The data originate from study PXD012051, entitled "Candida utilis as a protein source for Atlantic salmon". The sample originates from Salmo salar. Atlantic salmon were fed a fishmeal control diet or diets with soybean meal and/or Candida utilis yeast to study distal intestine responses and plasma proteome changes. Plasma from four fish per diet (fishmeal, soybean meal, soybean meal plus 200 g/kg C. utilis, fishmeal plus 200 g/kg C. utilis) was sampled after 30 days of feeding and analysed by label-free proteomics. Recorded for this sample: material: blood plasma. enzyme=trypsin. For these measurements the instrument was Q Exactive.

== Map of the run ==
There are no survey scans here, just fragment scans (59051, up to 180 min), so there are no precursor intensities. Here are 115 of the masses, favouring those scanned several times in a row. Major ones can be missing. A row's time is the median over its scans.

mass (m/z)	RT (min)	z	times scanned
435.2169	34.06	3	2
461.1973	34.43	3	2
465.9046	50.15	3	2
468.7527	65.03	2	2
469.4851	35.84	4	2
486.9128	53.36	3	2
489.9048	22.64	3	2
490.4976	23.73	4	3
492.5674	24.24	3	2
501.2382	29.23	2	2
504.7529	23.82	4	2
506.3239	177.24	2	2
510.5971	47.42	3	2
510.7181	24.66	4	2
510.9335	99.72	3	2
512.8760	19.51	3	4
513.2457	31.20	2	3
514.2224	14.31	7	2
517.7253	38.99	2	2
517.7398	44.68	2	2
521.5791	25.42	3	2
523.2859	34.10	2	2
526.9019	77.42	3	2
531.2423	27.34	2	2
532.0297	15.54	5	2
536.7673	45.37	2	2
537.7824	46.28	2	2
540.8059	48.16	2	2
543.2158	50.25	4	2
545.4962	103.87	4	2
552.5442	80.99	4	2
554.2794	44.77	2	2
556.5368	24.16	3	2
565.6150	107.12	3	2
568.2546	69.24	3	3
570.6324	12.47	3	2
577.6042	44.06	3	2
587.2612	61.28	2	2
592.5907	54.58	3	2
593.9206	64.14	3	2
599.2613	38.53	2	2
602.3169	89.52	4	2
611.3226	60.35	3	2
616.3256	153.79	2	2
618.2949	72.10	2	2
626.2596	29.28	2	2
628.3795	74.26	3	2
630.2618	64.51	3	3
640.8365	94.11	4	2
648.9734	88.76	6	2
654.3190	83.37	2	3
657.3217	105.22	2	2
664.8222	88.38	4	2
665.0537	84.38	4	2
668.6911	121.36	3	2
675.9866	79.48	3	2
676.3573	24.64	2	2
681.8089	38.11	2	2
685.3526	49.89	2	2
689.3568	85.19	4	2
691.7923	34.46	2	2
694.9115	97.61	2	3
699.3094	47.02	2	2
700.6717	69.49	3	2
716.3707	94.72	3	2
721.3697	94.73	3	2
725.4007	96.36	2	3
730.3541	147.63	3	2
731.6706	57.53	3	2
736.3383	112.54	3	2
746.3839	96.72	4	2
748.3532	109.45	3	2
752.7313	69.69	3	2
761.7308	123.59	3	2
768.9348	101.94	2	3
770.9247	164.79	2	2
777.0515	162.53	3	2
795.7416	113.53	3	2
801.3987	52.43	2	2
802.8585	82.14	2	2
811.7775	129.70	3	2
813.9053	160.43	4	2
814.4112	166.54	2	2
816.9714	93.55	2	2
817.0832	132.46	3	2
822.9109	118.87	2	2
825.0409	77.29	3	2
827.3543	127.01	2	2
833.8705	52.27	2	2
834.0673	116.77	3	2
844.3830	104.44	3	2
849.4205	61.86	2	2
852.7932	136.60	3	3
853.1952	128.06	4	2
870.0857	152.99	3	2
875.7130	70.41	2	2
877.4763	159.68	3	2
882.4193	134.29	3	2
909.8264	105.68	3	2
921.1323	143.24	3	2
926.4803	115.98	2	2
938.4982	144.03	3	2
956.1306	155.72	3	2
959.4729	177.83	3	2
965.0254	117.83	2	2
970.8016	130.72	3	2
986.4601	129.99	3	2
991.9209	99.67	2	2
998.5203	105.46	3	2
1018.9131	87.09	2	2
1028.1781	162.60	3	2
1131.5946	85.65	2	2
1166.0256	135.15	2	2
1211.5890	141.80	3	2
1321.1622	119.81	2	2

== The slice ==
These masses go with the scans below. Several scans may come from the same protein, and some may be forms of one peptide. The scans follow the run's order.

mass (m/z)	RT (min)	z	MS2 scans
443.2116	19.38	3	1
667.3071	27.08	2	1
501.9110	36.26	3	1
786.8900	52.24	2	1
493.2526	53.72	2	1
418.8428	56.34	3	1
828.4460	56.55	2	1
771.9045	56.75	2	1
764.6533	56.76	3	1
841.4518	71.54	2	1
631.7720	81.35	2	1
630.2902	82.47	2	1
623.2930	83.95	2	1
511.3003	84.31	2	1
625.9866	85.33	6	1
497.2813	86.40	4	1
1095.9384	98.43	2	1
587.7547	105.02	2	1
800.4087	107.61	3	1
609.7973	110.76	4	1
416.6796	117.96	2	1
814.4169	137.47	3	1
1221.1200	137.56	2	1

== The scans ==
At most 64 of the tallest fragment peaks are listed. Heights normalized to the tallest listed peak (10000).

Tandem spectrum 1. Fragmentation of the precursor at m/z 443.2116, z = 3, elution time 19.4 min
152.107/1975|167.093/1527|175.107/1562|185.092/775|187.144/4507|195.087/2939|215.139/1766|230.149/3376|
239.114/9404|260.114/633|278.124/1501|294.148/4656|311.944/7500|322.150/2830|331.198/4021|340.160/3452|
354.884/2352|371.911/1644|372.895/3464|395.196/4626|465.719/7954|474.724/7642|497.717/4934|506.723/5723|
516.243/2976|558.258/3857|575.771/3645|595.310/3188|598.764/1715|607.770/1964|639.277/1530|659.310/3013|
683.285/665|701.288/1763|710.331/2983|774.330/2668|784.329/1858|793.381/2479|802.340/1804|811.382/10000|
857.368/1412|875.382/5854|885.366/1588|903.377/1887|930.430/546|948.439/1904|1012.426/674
Matches: {"LTTHTDTYTM(ox)K": "firm"}
Protein: Complement C3 (LOC106595495, A0A1S3QRL5)
Labelled peaks: 187.144 a2, 215.139 b2, 230.149 y2-CH4SO, 294.148 y2, 322.150 int TTH-H2O, 331.198 y3-CH4SO, 340.160 int TTH, 395.196 y3, 474.724 y8-CH4SO++, 497.717 y8-H2O++, 506.723 y8++, 558.258 y4, 575.771 y10-CH4SO++, 595.310 y5-CH4SO, 598.764 y10-H2O++, 607.770 y10++, 659.310 y5, 710.331 y6-CH4SO, 774.330 y6, 811.382 y7-CH4SO, 857.368 y7-H2O, 875.382 y7, 948.439 y8-CH4SO

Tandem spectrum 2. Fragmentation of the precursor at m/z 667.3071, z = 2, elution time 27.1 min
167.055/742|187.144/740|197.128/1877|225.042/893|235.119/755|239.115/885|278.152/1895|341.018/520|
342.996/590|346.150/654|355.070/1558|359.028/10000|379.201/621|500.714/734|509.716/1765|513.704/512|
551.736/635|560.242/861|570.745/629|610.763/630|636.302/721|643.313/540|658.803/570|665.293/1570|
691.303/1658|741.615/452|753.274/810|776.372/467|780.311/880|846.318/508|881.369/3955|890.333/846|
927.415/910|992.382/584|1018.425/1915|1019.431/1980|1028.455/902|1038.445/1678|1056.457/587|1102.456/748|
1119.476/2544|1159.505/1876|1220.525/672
Against scan 1, the neutral mass is about 5.99 Da heavier. Shifted by that mass, divided by the ion's charge: that scan's y6 to 780.311, y7 to 881.369, y8++ to 509.716, y10++ to 610.763.
Matches: {"LTTHTDTYTMK + a sodium ion in place of a proton (+21.982 Da) (site open)": "good"}
Protein: Complement C3 (LOC106595495, A0A1S3QRL5)
Labelled peaks: 187.144 a2, 197.128 b2-H2O, 239.115 int TH, 278.152 y2, 346.150 b6++, 379.201 y3, 500.714 y8-H2O++, 509.716 y8++, 551.736 y9-NH3++, 560.242 y9++, 610.763 y10++, 643.313 y5, 658.803 precursor-NH3++, 691.303 b6, 780.311 y6, 881.369 y7, 1018.425 y8, 1019.431 y8 M+1, 1038.445 b9-H2O, 1056.457 b9, 1102.456 y9-NH3, 1119.476 y9, 1220.525 y10

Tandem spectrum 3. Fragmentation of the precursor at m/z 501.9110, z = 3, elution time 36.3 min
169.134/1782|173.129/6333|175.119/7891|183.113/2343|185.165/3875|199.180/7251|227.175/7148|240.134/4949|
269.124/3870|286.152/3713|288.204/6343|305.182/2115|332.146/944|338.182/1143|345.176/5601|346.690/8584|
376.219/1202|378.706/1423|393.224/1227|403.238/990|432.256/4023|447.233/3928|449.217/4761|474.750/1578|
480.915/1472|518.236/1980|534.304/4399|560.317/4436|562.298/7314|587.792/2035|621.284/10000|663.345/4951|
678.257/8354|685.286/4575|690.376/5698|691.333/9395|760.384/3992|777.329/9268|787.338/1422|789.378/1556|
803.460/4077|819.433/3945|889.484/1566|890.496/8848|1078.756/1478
Matches: {"ERYIEKFEM(ox)DK": "good"}
Protein: Complement C3 (LOC106595495, A0A1S3QRL5)
Labelled peaks: 269.124 b2-NH3, 286.152 b2, 345.176 y3-CH4SO, 449.217 b3, 474.750 b7-H2O++, 534.304 a4, 562.298 b4, 621.284 y5-CH4SO, 663.345 a5, 685.286 y5, 691.333 b5, 819.433 b6

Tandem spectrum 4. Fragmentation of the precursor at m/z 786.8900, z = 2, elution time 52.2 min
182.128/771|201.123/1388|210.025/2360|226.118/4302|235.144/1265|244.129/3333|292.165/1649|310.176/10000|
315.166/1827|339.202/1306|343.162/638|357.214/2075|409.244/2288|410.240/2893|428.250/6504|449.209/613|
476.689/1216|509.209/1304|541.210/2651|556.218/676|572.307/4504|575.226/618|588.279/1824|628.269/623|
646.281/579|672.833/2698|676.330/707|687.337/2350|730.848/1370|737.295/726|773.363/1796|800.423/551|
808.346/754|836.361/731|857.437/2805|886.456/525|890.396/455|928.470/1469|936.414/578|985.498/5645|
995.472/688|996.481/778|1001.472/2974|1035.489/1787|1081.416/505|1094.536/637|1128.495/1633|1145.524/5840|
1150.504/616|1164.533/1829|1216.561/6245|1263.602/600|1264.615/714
Matches: {"IDKAC(cam)GAGLDYVYK": "firm"}
Protein: Complement C3 (LOC106595495, A0A1S3QRL5)
Labelled peaks: 201.123 a2, 244.129 int DK, 292.165 y2-H2O, 310.176 y2, 315.166 int DKA, 339.202 b3-H2O, 357.214 b3, 409.244 y3, 410.240 b4-H2O, 428.250 b4, 572.307 y4, 588.279 b5, 628.269 b6-NH3, 672.833 y12++, 687.337 y5, 773.363 b8, 800.423 y6, 857.437 y7, 928.470 y8, 985.498 y9, 1001.472 b10, 1128.495 y10-NH3, 1145.524 y10, 1164.533 b11, 1216.561 y11, 1263.602 b12, 1264.615 b12 M+1

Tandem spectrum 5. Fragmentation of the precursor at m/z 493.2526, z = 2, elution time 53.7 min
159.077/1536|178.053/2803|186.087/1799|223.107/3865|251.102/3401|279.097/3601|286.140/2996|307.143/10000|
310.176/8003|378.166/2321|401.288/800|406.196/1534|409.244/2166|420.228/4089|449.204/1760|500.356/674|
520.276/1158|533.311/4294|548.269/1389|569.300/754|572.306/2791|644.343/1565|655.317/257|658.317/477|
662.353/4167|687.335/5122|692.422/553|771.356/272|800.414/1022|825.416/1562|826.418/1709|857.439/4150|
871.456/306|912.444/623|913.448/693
Against scan 4, the neutral mass is about 587.27 Da lighter. Recurring here: scan 4's y2, y3, y4, y5, y6 and y7. Moved by the same mass: scan 4's b8 to 186.087 (b3 here).
Matches: {"GAGLDYVYK": "firm"}
Protein: Complement C3 (LOC106595495, A0A1S3QRL5)
Labelled peaks: 186.087 b3, 286.140 int GLD, 310.176 y2, 378.166 int DYV, 409.244 y3, 449.204 int GLDY, 572.306 y4, 658.317 b7-H2O, 687.335 y5, 800.414 y6, 857.439 y7

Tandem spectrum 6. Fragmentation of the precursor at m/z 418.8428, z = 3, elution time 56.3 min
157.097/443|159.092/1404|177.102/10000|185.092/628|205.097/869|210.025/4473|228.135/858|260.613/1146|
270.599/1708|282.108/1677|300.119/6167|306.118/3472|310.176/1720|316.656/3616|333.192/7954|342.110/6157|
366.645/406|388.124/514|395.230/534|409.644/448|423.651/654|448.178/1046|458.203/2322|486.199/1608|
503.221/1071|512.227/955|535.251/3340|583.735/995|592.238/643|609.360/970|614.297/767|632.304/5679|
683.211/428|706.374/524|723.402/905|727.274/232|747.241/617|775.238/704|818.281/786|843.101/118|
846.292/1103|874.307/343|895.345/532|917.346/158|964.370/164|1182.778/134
Matches: {"AC(cam)GAGLDYVYK plus a calcium ion in place of two protons (+37.947 Da), site not determined": "tentative"}
Protein: Complement C3 (LOC106595495, A0A1S3QRL5), if the peptide is right
Labelled peaks: 310.176 y2, 503.221 y9-H2O++, 512.227 y9++, 583.735 y10-NH3++, 592.238 y10++, 683.211 b7

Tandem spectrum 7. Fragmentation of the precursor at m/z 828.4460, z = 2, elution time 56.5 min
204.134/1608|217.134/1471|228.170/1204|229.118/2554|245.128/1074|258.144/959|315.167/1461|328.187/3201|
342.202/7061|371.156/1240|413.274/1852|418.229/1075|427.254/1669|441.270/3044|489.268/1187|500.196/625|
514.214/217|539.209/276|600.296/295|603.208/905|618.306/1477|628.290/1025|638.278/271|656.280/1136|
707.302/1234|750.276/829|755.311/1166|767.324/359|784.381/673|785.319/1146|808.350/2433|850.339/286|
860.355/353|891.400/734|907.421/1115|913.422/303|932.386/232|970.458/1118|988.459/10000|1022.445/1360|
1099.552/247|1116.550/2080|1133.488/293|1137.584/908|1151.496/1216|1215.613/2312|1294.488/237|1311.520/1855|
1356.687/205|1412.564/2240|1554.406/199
Matches: {"IDLVVKPGTDEGVEGK": "firm"}
Protein: Complement C3 (LOC106595495, A0A1S3QRL5)
Labelled peaks: 204.134 y2, 228.170 int VK, 229.118 b2, 315.167 y3-H2O, 328.187 int DLV, 342.202 b3, 371.156 int PGTD, 413.274 a4, 427.254 int DLVV, 441.270 b4, 489.268 y5, 500.196 int PGTDE, 600.296 y6-H2O, 618.306 y6, 891.400 y9, 970.458 y10-H2O, 988.459 y10, 1116.550 y11, 1215.613 y12

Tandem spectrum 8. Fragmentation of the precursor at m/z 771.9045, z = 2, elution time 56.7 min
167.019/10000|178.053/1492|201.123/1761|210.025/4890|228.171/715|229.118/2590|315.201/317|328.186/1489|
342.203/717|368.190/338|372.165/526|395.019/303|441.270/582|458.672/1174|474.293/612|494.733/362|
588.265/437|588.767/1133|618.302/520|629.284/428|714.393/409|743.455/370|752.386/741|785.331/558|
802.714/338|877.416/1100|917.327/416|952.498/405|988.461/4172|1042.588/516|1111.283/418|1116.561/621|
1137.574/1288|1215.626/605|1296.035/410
Relative to scan 7, this peptide measures about 113.08 Da lighter. Recurring here: scan 7's y6, y10, y11 and y12. Shifted by that mass: that scan's b3 to 229.118 (b2 here), b4 to 328.186 (b3 here).
Matches: {"DLVVKPGTDEGVEGK": "good"}
Protein: Complement C3 (LOC106595495, A0A1S3QRL5)
Labelled peaks: 201.123 a2, 229.118 b2, 328.186 b3, 494.733 y10++, 618.302 y6, 714.393 y14++, 988.461 y10, 1116.561 y11, 1215.626 y12

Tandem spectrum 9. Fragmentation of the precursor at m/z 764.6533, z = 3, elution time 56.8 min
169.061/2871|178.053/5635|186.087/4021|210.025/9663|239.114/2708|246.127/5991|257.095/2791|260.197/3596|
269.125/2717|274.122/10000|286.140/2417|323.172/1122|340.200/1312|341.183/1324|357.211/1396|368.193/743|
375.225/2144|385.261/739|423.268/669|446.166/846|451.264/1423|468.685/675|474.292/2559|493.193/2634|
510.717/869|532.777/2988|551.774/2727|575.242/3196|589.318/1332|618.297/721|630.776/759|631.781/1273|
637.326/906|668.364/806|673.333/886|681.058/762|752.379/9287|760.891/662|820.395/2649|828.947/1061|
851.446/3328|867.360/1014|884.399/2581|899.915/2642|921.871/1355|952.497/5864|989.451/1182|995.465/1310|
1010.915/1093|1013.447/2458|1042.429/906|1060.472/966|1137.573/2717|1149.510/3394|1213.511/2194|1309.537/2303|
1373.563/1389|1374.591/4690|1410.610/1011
Matches: {"LC(cam)LGDVC(cam)TC(cam)AEESC(cam)SM(ox)QKK": "good"}
Protein: Complement C3 (LOC106595495, A0A1S3QRL5)
Labelled peaks: 246.127 a2, 274.122 b2, 637.326 y5, 820.395 y7-CH4SO, 867.360 y14++, 884.399 y7, 1013.447 y8, 1213.511 y10, 1373.563 y11, 1410.610 y12-CH4SO

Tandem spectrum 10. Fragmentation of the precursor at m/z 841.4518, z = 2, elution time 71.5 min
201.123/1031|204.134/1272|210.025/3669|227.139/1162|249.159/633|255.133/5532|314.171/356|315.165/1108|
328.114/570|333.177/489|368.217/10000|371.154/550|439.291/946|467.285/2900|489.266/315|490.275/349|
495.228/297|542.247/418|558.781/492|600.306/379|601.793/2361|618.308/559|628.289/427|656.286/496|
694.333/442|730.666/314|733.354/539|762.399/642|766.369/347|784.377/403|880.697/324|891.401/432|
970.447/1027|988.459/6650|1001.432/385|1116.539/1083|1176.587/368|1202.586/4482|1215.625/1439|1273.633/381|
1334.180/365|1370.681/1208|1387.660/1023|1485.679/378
Against scan 7, this peptide measures about 26.01 Da heavier. Shared peaks include scan 7's y2, y5, y6, y9, y10, y11 and y12. Moved by the same mass: that scan's b2 to 255.133, b3 to 368.217, b4 to 467.285.
Matches: {"(+26)-IDLVVKPGTDEGVEGK": "good"}
Protein: Complement C3 (LOC106595495, A0A1S3QRL5)
Labelled peaks: 204.134 y2, 227.139 a2, 255.133 b2, 315.165 y3-H2O, 333.177 y3, 368.217 b3, 371.154 int PGTD, 439.291 a4, 467.285 b4, 489.266 y5, 558.781 y11++, 618.308 y6, 891.401 y9, 970.447 y10-H2O, 988.459 y10, 1116.539 y11, 1215.625 y12

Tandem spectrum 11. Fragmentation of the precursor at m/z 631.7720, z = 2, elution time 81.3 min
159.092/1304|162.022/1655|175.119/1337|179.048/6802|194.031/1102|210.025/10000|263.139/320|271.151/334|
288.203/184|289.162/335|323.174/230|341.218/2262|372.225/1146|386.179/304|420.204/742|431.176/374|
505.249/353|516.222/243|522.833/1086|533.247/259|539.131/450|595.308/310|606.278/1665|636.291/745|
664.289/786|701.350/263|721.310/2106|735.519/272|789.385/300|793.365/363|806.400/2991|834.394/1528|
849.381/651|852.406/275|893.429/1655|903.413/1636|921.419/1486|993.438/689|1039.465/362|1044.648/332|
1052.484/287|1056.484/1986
Matches: {"NRDFMGLSYC(cam)": "firm"}
Protein: Complement C3 (LOC106595495, A0A1S3QRL5)
Labelled peaks: 179.048 y1, 271.151 b2, 386.179 b3, 505.249 a4, 516.222 b4-NH3, 533.247 b4, 636.291 a5, 664.289 b5, 721.310 b6, 806.400 a7, 834.394 b7, 893.429 a8, 903.413 b8-H2O, 921.419 b8

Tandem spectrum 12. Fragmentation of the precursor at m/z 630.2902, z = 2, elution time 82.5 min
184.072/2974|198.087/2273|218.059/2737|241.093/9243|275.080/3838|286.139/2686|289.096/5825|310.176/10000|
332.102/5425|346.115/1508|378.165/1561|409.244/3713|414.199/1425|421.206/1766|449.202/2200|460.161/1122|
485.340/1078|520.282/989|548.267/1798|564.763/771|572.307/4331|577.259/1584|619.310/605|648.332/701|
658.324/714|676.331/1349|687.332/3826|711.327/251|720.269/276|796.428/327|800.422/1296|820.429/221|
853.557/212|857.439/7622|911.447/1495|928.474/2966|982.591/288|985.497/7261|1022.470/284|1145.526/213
Relative to scan 5, this peptide measures about 274.08 Da heavier. Recurring here: that scan's y2, y3, y4, y5, y6 and y7. Shifted by that mass: scan 5's b3 to 460.161 (b5 here).
Matches: {"(carb)-AC(cam)GAGLDYVYK": "good"}
Protein: Complement C3 (LOC106595495, A0A1S3QRL5)
Labelled peaks: 218.059 int C(cam)G, 275.080 b2, 286.139 int GLD, 289.096 int C(cam)GA, 310.176 y2, 332.102 b3, 346.115 int C(cam)GAG, 378.165 int DYV, 409.244 y3, 449.202 int GLDY, 460.161 b5, 572.307 y4, 687.332 y5, 800.422 y6, 857.439 y7, 911.447 y8-NH3, 928.474 y8, 985.497 y9, 1145.526 y10

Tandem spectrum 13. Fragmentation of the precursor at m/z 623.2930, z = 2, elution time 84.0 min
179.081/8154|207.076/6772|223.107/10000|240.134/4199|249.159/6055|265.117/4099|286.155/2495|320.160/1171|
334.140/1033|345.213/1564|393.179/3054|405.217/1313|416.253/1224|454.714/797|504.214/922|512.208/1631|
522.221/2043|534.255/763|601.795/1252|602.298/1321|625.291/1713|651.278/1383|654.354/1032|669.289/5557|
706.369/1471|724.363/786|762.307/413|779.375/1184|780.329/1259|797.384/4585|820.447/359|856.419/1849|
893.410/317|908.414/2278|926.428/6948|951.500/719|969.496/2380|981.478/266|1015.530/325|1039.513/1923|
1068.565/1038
Matches: {"(carb)-YIEKFEMDK": "good"}
Protein: Complement C3 (LOC106595495, A0A1S3QRL5)
Labelled peaks: 179.081 a1, 207.076 b1, 320.160 b2, 393.179 y3, 454.714 y7-H2O++, 504.214 y4-H2O, 522.221 y4, 534.255 int EKFE, 651.278 y5-H2O, 669.289 y5, 724.363 b5, 779.375 y6-H2O, 797.384 y6, 908.414 y7-H2O, 926.428 y7, 1039.513 y8

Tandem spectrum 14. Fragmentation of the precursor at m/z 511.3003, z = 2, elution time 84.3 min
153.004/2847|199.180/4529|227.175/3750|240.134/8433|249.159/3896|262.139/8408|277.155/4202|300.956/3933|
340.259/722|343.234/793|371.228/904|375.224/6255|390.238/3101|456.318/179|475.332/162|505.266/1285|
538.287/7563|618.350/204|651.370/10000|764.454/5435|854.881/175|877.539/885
Matches: {"GSLILYLDK": "firm"}
Protein: Complement C3 (LOC106595495, A0A1S3QRL5)
Labelled peaks: 199.180 int LI-CO, 227.175 int LI, 240.134 b3-H2O, 249.159 int LY-CO, 262.139 y2, 277.155 int LY, 340.259 int LIL, 343.234 a4, 371.228 b4, 375.224 y3, 390.238 int ILY, 505.266 int LYLD, 538.287 y4, 651.370 y5, 764.454 y6, 877.539 y7

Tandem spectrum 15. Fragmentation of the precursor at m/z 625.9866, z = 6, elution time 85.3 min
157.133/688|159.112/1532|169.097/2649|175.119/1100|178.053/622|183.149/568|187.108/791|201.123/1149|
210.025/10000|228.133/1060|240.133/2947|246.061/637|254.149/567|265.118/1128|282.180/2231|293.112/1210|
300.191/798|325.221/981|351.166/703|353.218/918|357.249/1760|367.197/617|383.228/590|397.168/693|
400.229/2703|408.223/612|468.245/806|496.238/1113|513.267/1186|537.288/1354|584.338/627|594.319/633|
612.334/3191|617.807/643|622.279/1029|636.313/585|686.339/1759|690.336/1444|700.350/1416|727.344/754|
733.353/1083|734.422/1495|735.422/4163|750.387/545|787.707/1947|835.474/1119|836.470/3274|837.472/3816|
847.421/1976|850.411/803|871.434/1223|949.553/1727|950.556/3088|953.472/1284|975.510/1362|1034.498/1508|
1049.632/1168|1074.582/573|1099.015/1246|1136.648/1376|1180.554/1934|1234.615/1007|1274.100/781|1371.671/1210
Matches: {"VQEVGVLQPAAISVYEYYNQKHC(cam)VKFYHPQR": "firm"}
Protein: Complement C3 (LOC106595495, A0A1S3QRL5)
Labelled peaks: 175.119 y1, 228.133 b2, 240.133 int PAA, 282.180 int ISV-H2O, 300.191 int ISV, 353.218 int PAAI, 400.229 y3, 496.238 b5-NH3, 513.267 b5, 537.288 y4, 584.338 a6, 594.319 b6-H2O, 612.334 b6, 617.807 y9++, 686.339 y10++, 700.350 y5, 750.387 y11++, 835.474 b8-H2O, 847.421 y6, 871.434 y13++, 975.510 y7, 1034.498 y15++, 1074.582 y8, 1099.015 y16++, 1180.554 y17++, 1234.615 y9, 1371.671 y10

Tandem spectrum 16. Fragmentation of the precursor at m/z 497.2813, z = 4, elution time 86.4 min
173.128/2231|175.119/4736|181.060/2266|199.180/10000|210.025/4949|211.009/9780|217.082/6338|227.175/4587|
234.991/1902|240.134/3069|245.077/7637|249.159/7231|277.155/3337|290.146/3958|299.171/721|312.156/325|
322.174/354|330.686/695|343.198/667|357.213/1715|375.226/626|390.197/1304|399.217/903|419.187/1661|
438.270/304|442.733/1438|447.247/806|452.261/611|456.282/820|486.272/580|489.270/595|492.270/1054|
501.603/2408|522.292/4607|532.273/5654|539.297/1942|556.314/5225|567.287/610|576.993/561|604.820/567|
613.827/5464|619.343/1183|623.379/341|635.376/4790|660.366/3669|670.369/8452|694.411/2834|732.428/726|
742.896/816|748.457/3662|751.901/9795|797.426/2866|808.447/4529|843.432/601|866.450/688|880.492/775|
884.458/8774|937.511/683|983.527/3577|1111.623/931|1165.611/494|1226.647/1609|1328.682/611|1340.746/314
Matches: {"GSLILYLDKVSHKLEDR": "firm"}
Protein: Complement C3 (LOC106595495, A0A1S3QRL5)
Labelled peaks: 175.119 y1, 199.180 int LI-CO, 217.082 int ED-CO, 227.175 int LI, 240.134 b3-H2O, 245.077 int ED, 249.159 int LY-CO, 277.155 int LY, 290.146 y2, 322.174 y5-NH3++, 330.686 y5++, 343.198 int DKV, 357.213 int LDK, 399.217 y6++, 419.187 y3, 442.733 y7++, 447.247 y11+++, 452.261 int KVSH, 456.282 int LDKV, 492.270 y8++, 501.603 y12+++, 532.273 y4, 539.297 y13+++, 556.314 y9++, 576.993 y14+++, 604.820 y10-H2O++, 613.827 y10++, 660.366 y5, 670.369 y11++, 742.896 y12-H2O++, 751.901 y12++, 797.426 y6, 808.447 y13++, 866.450 y7-H2O, 884.458 y7, 983.527 y8, 1111.623 y9, 1226.647 y10

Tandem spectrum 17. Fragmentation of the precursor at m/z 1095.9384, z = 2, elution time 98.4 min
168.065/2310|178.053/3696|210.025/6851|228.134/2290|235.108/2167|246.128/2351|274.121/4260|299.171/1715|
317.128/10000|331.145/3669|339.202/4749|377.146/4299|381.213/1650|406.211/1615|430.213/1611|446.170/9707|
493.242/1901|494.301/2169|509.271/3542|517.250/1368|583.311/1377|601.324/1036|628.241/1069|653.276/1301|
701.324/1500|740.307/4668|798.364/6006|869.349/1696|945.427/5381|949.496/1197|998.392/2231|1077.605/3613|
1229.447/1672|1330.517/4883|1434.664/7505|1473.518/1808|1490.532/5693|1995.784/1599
Matches: {"(carb)-LC(cam)LGDVC(cam)TC(cam)AEESC(cam)SMQK": "fair"}
Protein: Complement C3 (LOC106595495, A0A1S3QRL5), if the peptide is right
Labelled peaks: 317.128 b2, 331.145 int C(cam)LG, 406.211 y3, 430.213 b3, 446.170 int C(cam)LGD, 493.242 y4, 653.276 y5, 701.324 b6, 740.307 y6, 869.349 y7, 998.392 y8, 1229.447 y10, 1330.517 y11, 1473.518 y12-NH3, 1490.532 y12

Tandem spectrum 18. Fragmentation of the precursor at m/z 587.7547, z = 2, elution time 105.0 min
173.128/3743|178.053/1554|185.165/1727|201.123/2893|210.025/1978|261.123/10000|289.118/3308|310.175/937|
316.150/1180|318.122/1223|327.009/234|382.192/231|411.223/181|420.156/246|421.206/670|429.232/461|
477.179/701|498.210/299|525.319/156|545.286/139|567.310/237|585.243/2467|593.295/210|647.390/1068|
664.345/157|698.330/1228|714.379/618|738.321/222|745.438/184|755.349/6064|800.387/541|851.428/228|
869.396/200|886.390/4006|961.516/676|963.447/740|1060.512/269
Matches: {"(+26)-DFMGLSYC(cam)R": "good"}
Protein: Complement C3 (LOC106595495, A0A1S3QRL5)
Labelled peaks: 173.128 int LS-CO, 201.123 int LS, 261.123 a2, 289.118 b2, 318.122 y2-NH3, 420.156 b3, 421.206 int GLSY, 477.179 b4, 498.210 y3, 585.243 y4, 698.330 y5, 738.321 y6-NH3, 755.349 y6, 886.390 y7

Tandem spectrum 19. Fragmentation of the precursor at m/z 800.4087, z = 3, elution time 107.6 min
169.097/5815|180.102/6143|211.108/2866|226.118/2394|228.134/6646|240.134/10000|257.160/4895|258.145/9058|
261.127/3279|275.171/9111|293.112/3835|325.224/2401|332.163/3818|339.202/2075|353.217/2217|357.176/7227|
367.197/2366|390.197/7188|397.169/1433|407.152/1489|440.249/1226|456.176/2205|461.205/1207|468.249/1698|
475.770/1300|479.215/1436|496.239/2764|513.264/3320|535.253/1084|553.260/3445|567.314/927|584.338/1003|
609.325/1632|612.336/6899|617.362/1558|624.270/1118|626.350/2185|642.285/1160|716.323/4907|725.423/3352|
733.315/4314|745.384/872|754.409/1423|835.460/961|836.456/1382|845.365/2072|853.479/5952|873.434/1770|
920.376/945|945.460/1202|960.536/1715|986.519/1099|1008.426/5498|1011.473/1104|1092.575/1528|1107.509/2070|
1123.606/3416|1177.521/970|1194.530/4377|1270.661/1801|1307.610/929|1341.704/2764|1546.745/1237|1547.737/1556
Relative to scan 15, this peptide measures about 1351.67 Da lighter. Recurring here: that scan's b2, b5 and b6.
Matches: {"VQEVGVLQPAAISVYEYYN(deam)QK": "firm"}
Protein: Complement C3 (LOC106595495, A0A1S3QRL5)
Labelled peaks: 169.097 int PA, 211.108 b2-NH3, 226.118 int QP, 228.134 b2, 240.134 int PAA, 257.160 y2-H2O, 258.145 y2-NH3, 275.171 y2, 293.112 int YE, 339.202 int LQP, 353.217 int PAAI, 357.176 b3, 390.197 y3, 407.152 int YN(deam)Q, 440.249 int PAAIS, 456.176 int YEY, 479.215 int SVYE, 496.239 b5-NH3, 513.264 b5, 535.253 y4-H2O, 553.260 y4, 584.338 a6, 612.336 b6, 716.323 y5, 725.423 b7, 835.460 b8-H2O, 836.456 b8-NH3, 845.365 y6, 853.479 b8, 1008.426 y7, 1107.509 y8, 1194.530 y9, 1307.610 y10, 1546.745 y13, 1547.737 y13 M+1

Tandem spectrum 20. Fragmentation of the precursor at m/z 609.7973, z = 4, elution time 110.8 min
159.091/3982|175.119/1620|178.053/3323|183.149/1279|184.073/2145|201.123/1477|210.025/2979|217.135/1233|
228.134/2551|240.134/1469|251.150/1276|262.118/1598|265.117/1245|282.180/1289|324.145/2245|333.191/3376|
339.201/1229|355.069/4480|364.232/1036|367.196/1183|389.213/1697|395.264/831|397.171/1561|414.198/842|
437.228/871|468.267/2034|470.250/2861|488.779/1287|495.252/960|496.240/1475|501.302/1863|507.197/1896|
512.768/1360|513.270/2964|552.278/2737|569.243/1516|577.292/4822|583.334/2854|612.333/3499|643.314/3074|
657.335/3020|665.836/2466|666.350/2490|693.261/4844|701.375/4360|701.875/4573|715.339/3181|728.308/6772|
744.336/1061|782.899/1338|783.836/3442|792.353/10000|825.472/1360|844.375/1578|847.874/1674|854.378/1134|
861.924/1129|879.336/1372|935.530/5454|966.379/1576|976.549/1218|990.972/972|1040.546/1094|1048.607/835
Matches: {"VQEVGVLQPAAISVYEYYNQK plus a calcium ion in place of two protons (+37.947 Da), site not determined": "tentative"}
Protein: Complement C3 (LOC106595495, A0A1S3QRL5), if the peptide is right
Labelled peaks: 228.134 b2, 240.134 int PAA, 339.201 int LQP, 389.213 y3, 414.198 int QEVG, 495.252 b5-H2O, 496.240 b5-NH3, 513.270 b5, 552.278 y4, 612.333 b6, 715.339 y5, 783.836 y13-NH3++, 792.353 y13++, 847.874 y14-NH3++, 990.972 y17++

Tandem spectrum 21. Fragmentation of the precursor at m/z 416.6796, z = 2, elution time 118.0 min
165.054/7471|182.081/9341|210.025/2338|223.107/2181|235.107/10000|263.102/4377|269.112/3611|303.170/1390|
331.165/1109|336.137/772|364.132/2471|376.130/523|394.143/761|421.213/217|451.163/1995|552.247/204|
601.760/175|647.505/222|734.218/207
Matches: {"DFMGLSY": "firm"}
Protein: Complement C3 (LOC106595495, A0A1S3QRL5)
Labelled peaks: 182.081 y1, 235.107 a2, 263.102 b2, 269.112 y2, 336.137 int FMG, 376.130 b3-H2O, 394.143 b3, 451.163 b4, 552.247 y5-H2O

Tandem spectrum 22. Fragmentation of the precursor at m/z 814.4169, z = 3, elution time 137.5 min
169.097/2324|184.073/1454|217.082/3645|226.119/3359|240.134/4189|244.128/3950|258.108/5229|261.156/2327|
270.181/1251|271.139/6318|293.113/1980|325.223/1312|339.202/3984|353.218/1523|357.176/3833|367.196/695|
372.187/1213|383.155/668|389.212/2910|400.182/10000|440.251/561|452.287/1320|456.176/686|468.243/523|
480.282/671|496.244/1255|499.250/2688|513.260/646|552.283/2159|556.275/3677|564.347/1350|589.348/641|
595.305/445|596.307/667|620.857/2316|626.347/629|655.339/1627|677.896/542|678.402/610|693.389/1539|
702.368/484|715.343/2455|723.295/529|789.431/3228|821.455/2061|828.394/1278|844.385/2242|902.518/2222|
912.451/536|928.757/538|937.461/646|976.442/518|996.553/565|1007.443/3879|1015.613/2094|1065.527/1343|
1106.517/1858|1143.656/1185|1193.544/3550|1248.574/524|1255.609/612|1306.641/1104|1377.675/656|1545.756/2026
Matches: {"(carb)-VQEVGVLQPAAISVYEYYNQK": "good", "(carb)-VQEVGVLQPAAISVYEYYQNK": "speculative"}
Two adjacent residues could be the other way round.
Protein: Complement C3 (LOC106595495, A0A1S3QRL5)
Labelled peaks (best match): 169.097 int PA, 226.119 int QP, 240.134 int PAA, 258.108 int QE, 270.181 int GVL, 271.139 b2, 293.113 int YE, 339.202 int LQP, 353.218 int PAAI, 357.176 int QEV, 372.187 a3, 383.155 b3-NH3, 389.212 y3, 400.182 b3, 440.251 int PAAIS, 456.176 int YEY, 499.250 b4, 552.283 y4, 556.275 b5, 655.339 b6, 715.343 y5, 828.394 y14-H2O++, 844.385 y6, 1007.443 y7, 1106.517 y8, 1193.544 y9, 1306.641 y10, 1377.675 y11, 1545.756 y13

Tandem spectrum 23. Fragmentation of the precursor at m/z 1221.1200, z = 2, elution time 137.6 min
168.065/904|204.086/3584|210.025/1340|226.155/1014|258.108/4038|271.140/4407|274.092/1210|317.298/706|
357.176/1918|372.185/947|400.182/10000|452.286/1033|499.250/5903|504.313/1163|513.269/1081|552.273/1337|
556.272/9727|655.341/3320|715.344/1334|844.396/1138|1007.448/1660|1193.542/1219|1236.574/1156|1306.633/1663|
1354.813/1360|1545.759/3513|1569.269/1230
The same neutral mass as scan 22, in a different charge state and at about the same time. Shared peaks include scan 22's b5, b6, y4, y5, y7, y9, y10 and y13.
Matches: {"(carb)-VQEVGVLQPAAISVYEYYNQK": "good"}
Protein: Complement C3 (LOC106595495, A0A1S3QRL5)
Labelled peaks: 258.108 int QE, 271.140 b2, 357.176 int QEV, 372.185 a3, 400.182 b3, 499.250 b4, 552.273 y4, 556.272 b5, 655.341 b6, 715.344 y5, 1007.448 y7, 1193.542 y9, 1306.633 y10, 1545.759 y13

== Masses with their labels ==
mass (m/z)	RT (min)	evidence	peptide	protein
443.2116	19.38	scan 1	LTTHTDTYTM(ox)K	Complement C3 (A0A1S3QRL5)
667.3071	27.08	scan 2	LTTHTDTYTMK plus a sodium ion in place of a proton (+21.982 Da), site not determined	Complement C3 (A0A1S3QRL5)
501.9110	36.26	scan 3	ERYIEKFEM(ox)DK	Complement C3 (A0A1S3QRL5)
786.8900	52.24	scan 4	IDKAC(cam)GAGLDYVYK	Complement C3 (A0A1S3QRL5)
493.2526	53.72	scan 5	GAGLDYVYK	Complement C3 (A0A1S3QRL5)
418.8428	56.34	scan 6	AC(cam)GAGLDYVYK with a calcium ion in place of two protons (+37.947 Da); the site is not settled (only a guess)	Complement C3 (A0A1S3QRL5), if the peptide is right
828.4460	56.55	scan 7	IDLVVKPGTDEGVEGK	Complement C3 (A0A1S3QRL5)
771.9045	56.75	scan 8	DLVVKPGTDEGVEGK	Complement C3 (A0A1S3QRL5)
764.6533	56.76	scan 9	LC(cam)LGDVC(cam)TC(cam)AEESC(cam)SM(ox)QKK	Complement C3 (A0A1S3QRL5)
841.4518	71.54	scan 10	(+26)-IDLVVKPGTDEGVEGK	Complement C3 (A0A1S3QRL5)
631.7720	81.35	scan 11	NRDFMGLSYC(cam)	Complement C3 (A0A1S3QRL5)
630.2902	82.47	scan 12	(carb)-AC(cam)GAGLDYVYK	Complement C3 (A0A1S3QRL5)
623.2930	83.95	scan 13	(carb)-YIEKFEMDK	Complement C3 (A0A1S3QRL5)
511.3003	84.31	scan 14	GSLILYLDK	Complement C3 (A0A1S3QRL5)
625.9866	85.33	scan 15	VQEVGVLQPAAISVYEYYNQKHC(cam)VKFYHPQR	Complement C3 (A0A1S3QRL5)
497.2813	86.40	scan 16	GSLILYLDKVSHKLEDR	Complement C3 (A0A1S3QRL5)
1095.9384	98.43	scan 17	(carb)-LC(cam)LGDVC(cam)TC(cam)AEESC(cam)SMQK (uncertain)	Complement C3 (A0A1S3QRL5), if the peptide is right
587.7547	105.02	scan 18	(+26)-DFMGLSYC(cam)R	Complement C3 (A0A1S3QRL5)
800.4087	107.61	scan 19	VQEVGVLQPAAISVYEYYN(deam)QK	Complement C3 (A0A1S3QRL5)
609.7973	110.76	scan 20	VQEVGVLQPAAISVYEYYNQK + a calcium ion in place of two protons (+37.947 Da) (site open) (only a guess)	Complement C3 (A0A1S3QRL5), if the peptide is right
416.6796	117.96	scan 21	DFMGLSY	Complement C3 (A0A1S3QRL5)
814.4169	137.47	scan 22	(carb)-VQEVGVLQPAAISVYEYYNQK	Complement C3 (A0A1S3QRL5)
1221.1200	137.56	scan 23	(carb)-VQEVGVLQPAAISVYEYYNQK	Complement C3 (A0A1S3QRL5)

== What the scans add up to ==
- Scans 1, 2, 3, 4, 5, 7, 8, 9, 10, 11, 12, 13, 14, 15, 16, 18, 19, 21, 22 and 23: 16 peptides of Complement C3 (LOC106595495, A0A1S3QRL5). These scans cover residues 1426-1436, 1442-1458, 1466-1496, 1504-1522, 1530-1543 and 1551-1588 of its 1664 residues. Scans 6, 17 and 20 may belong here too.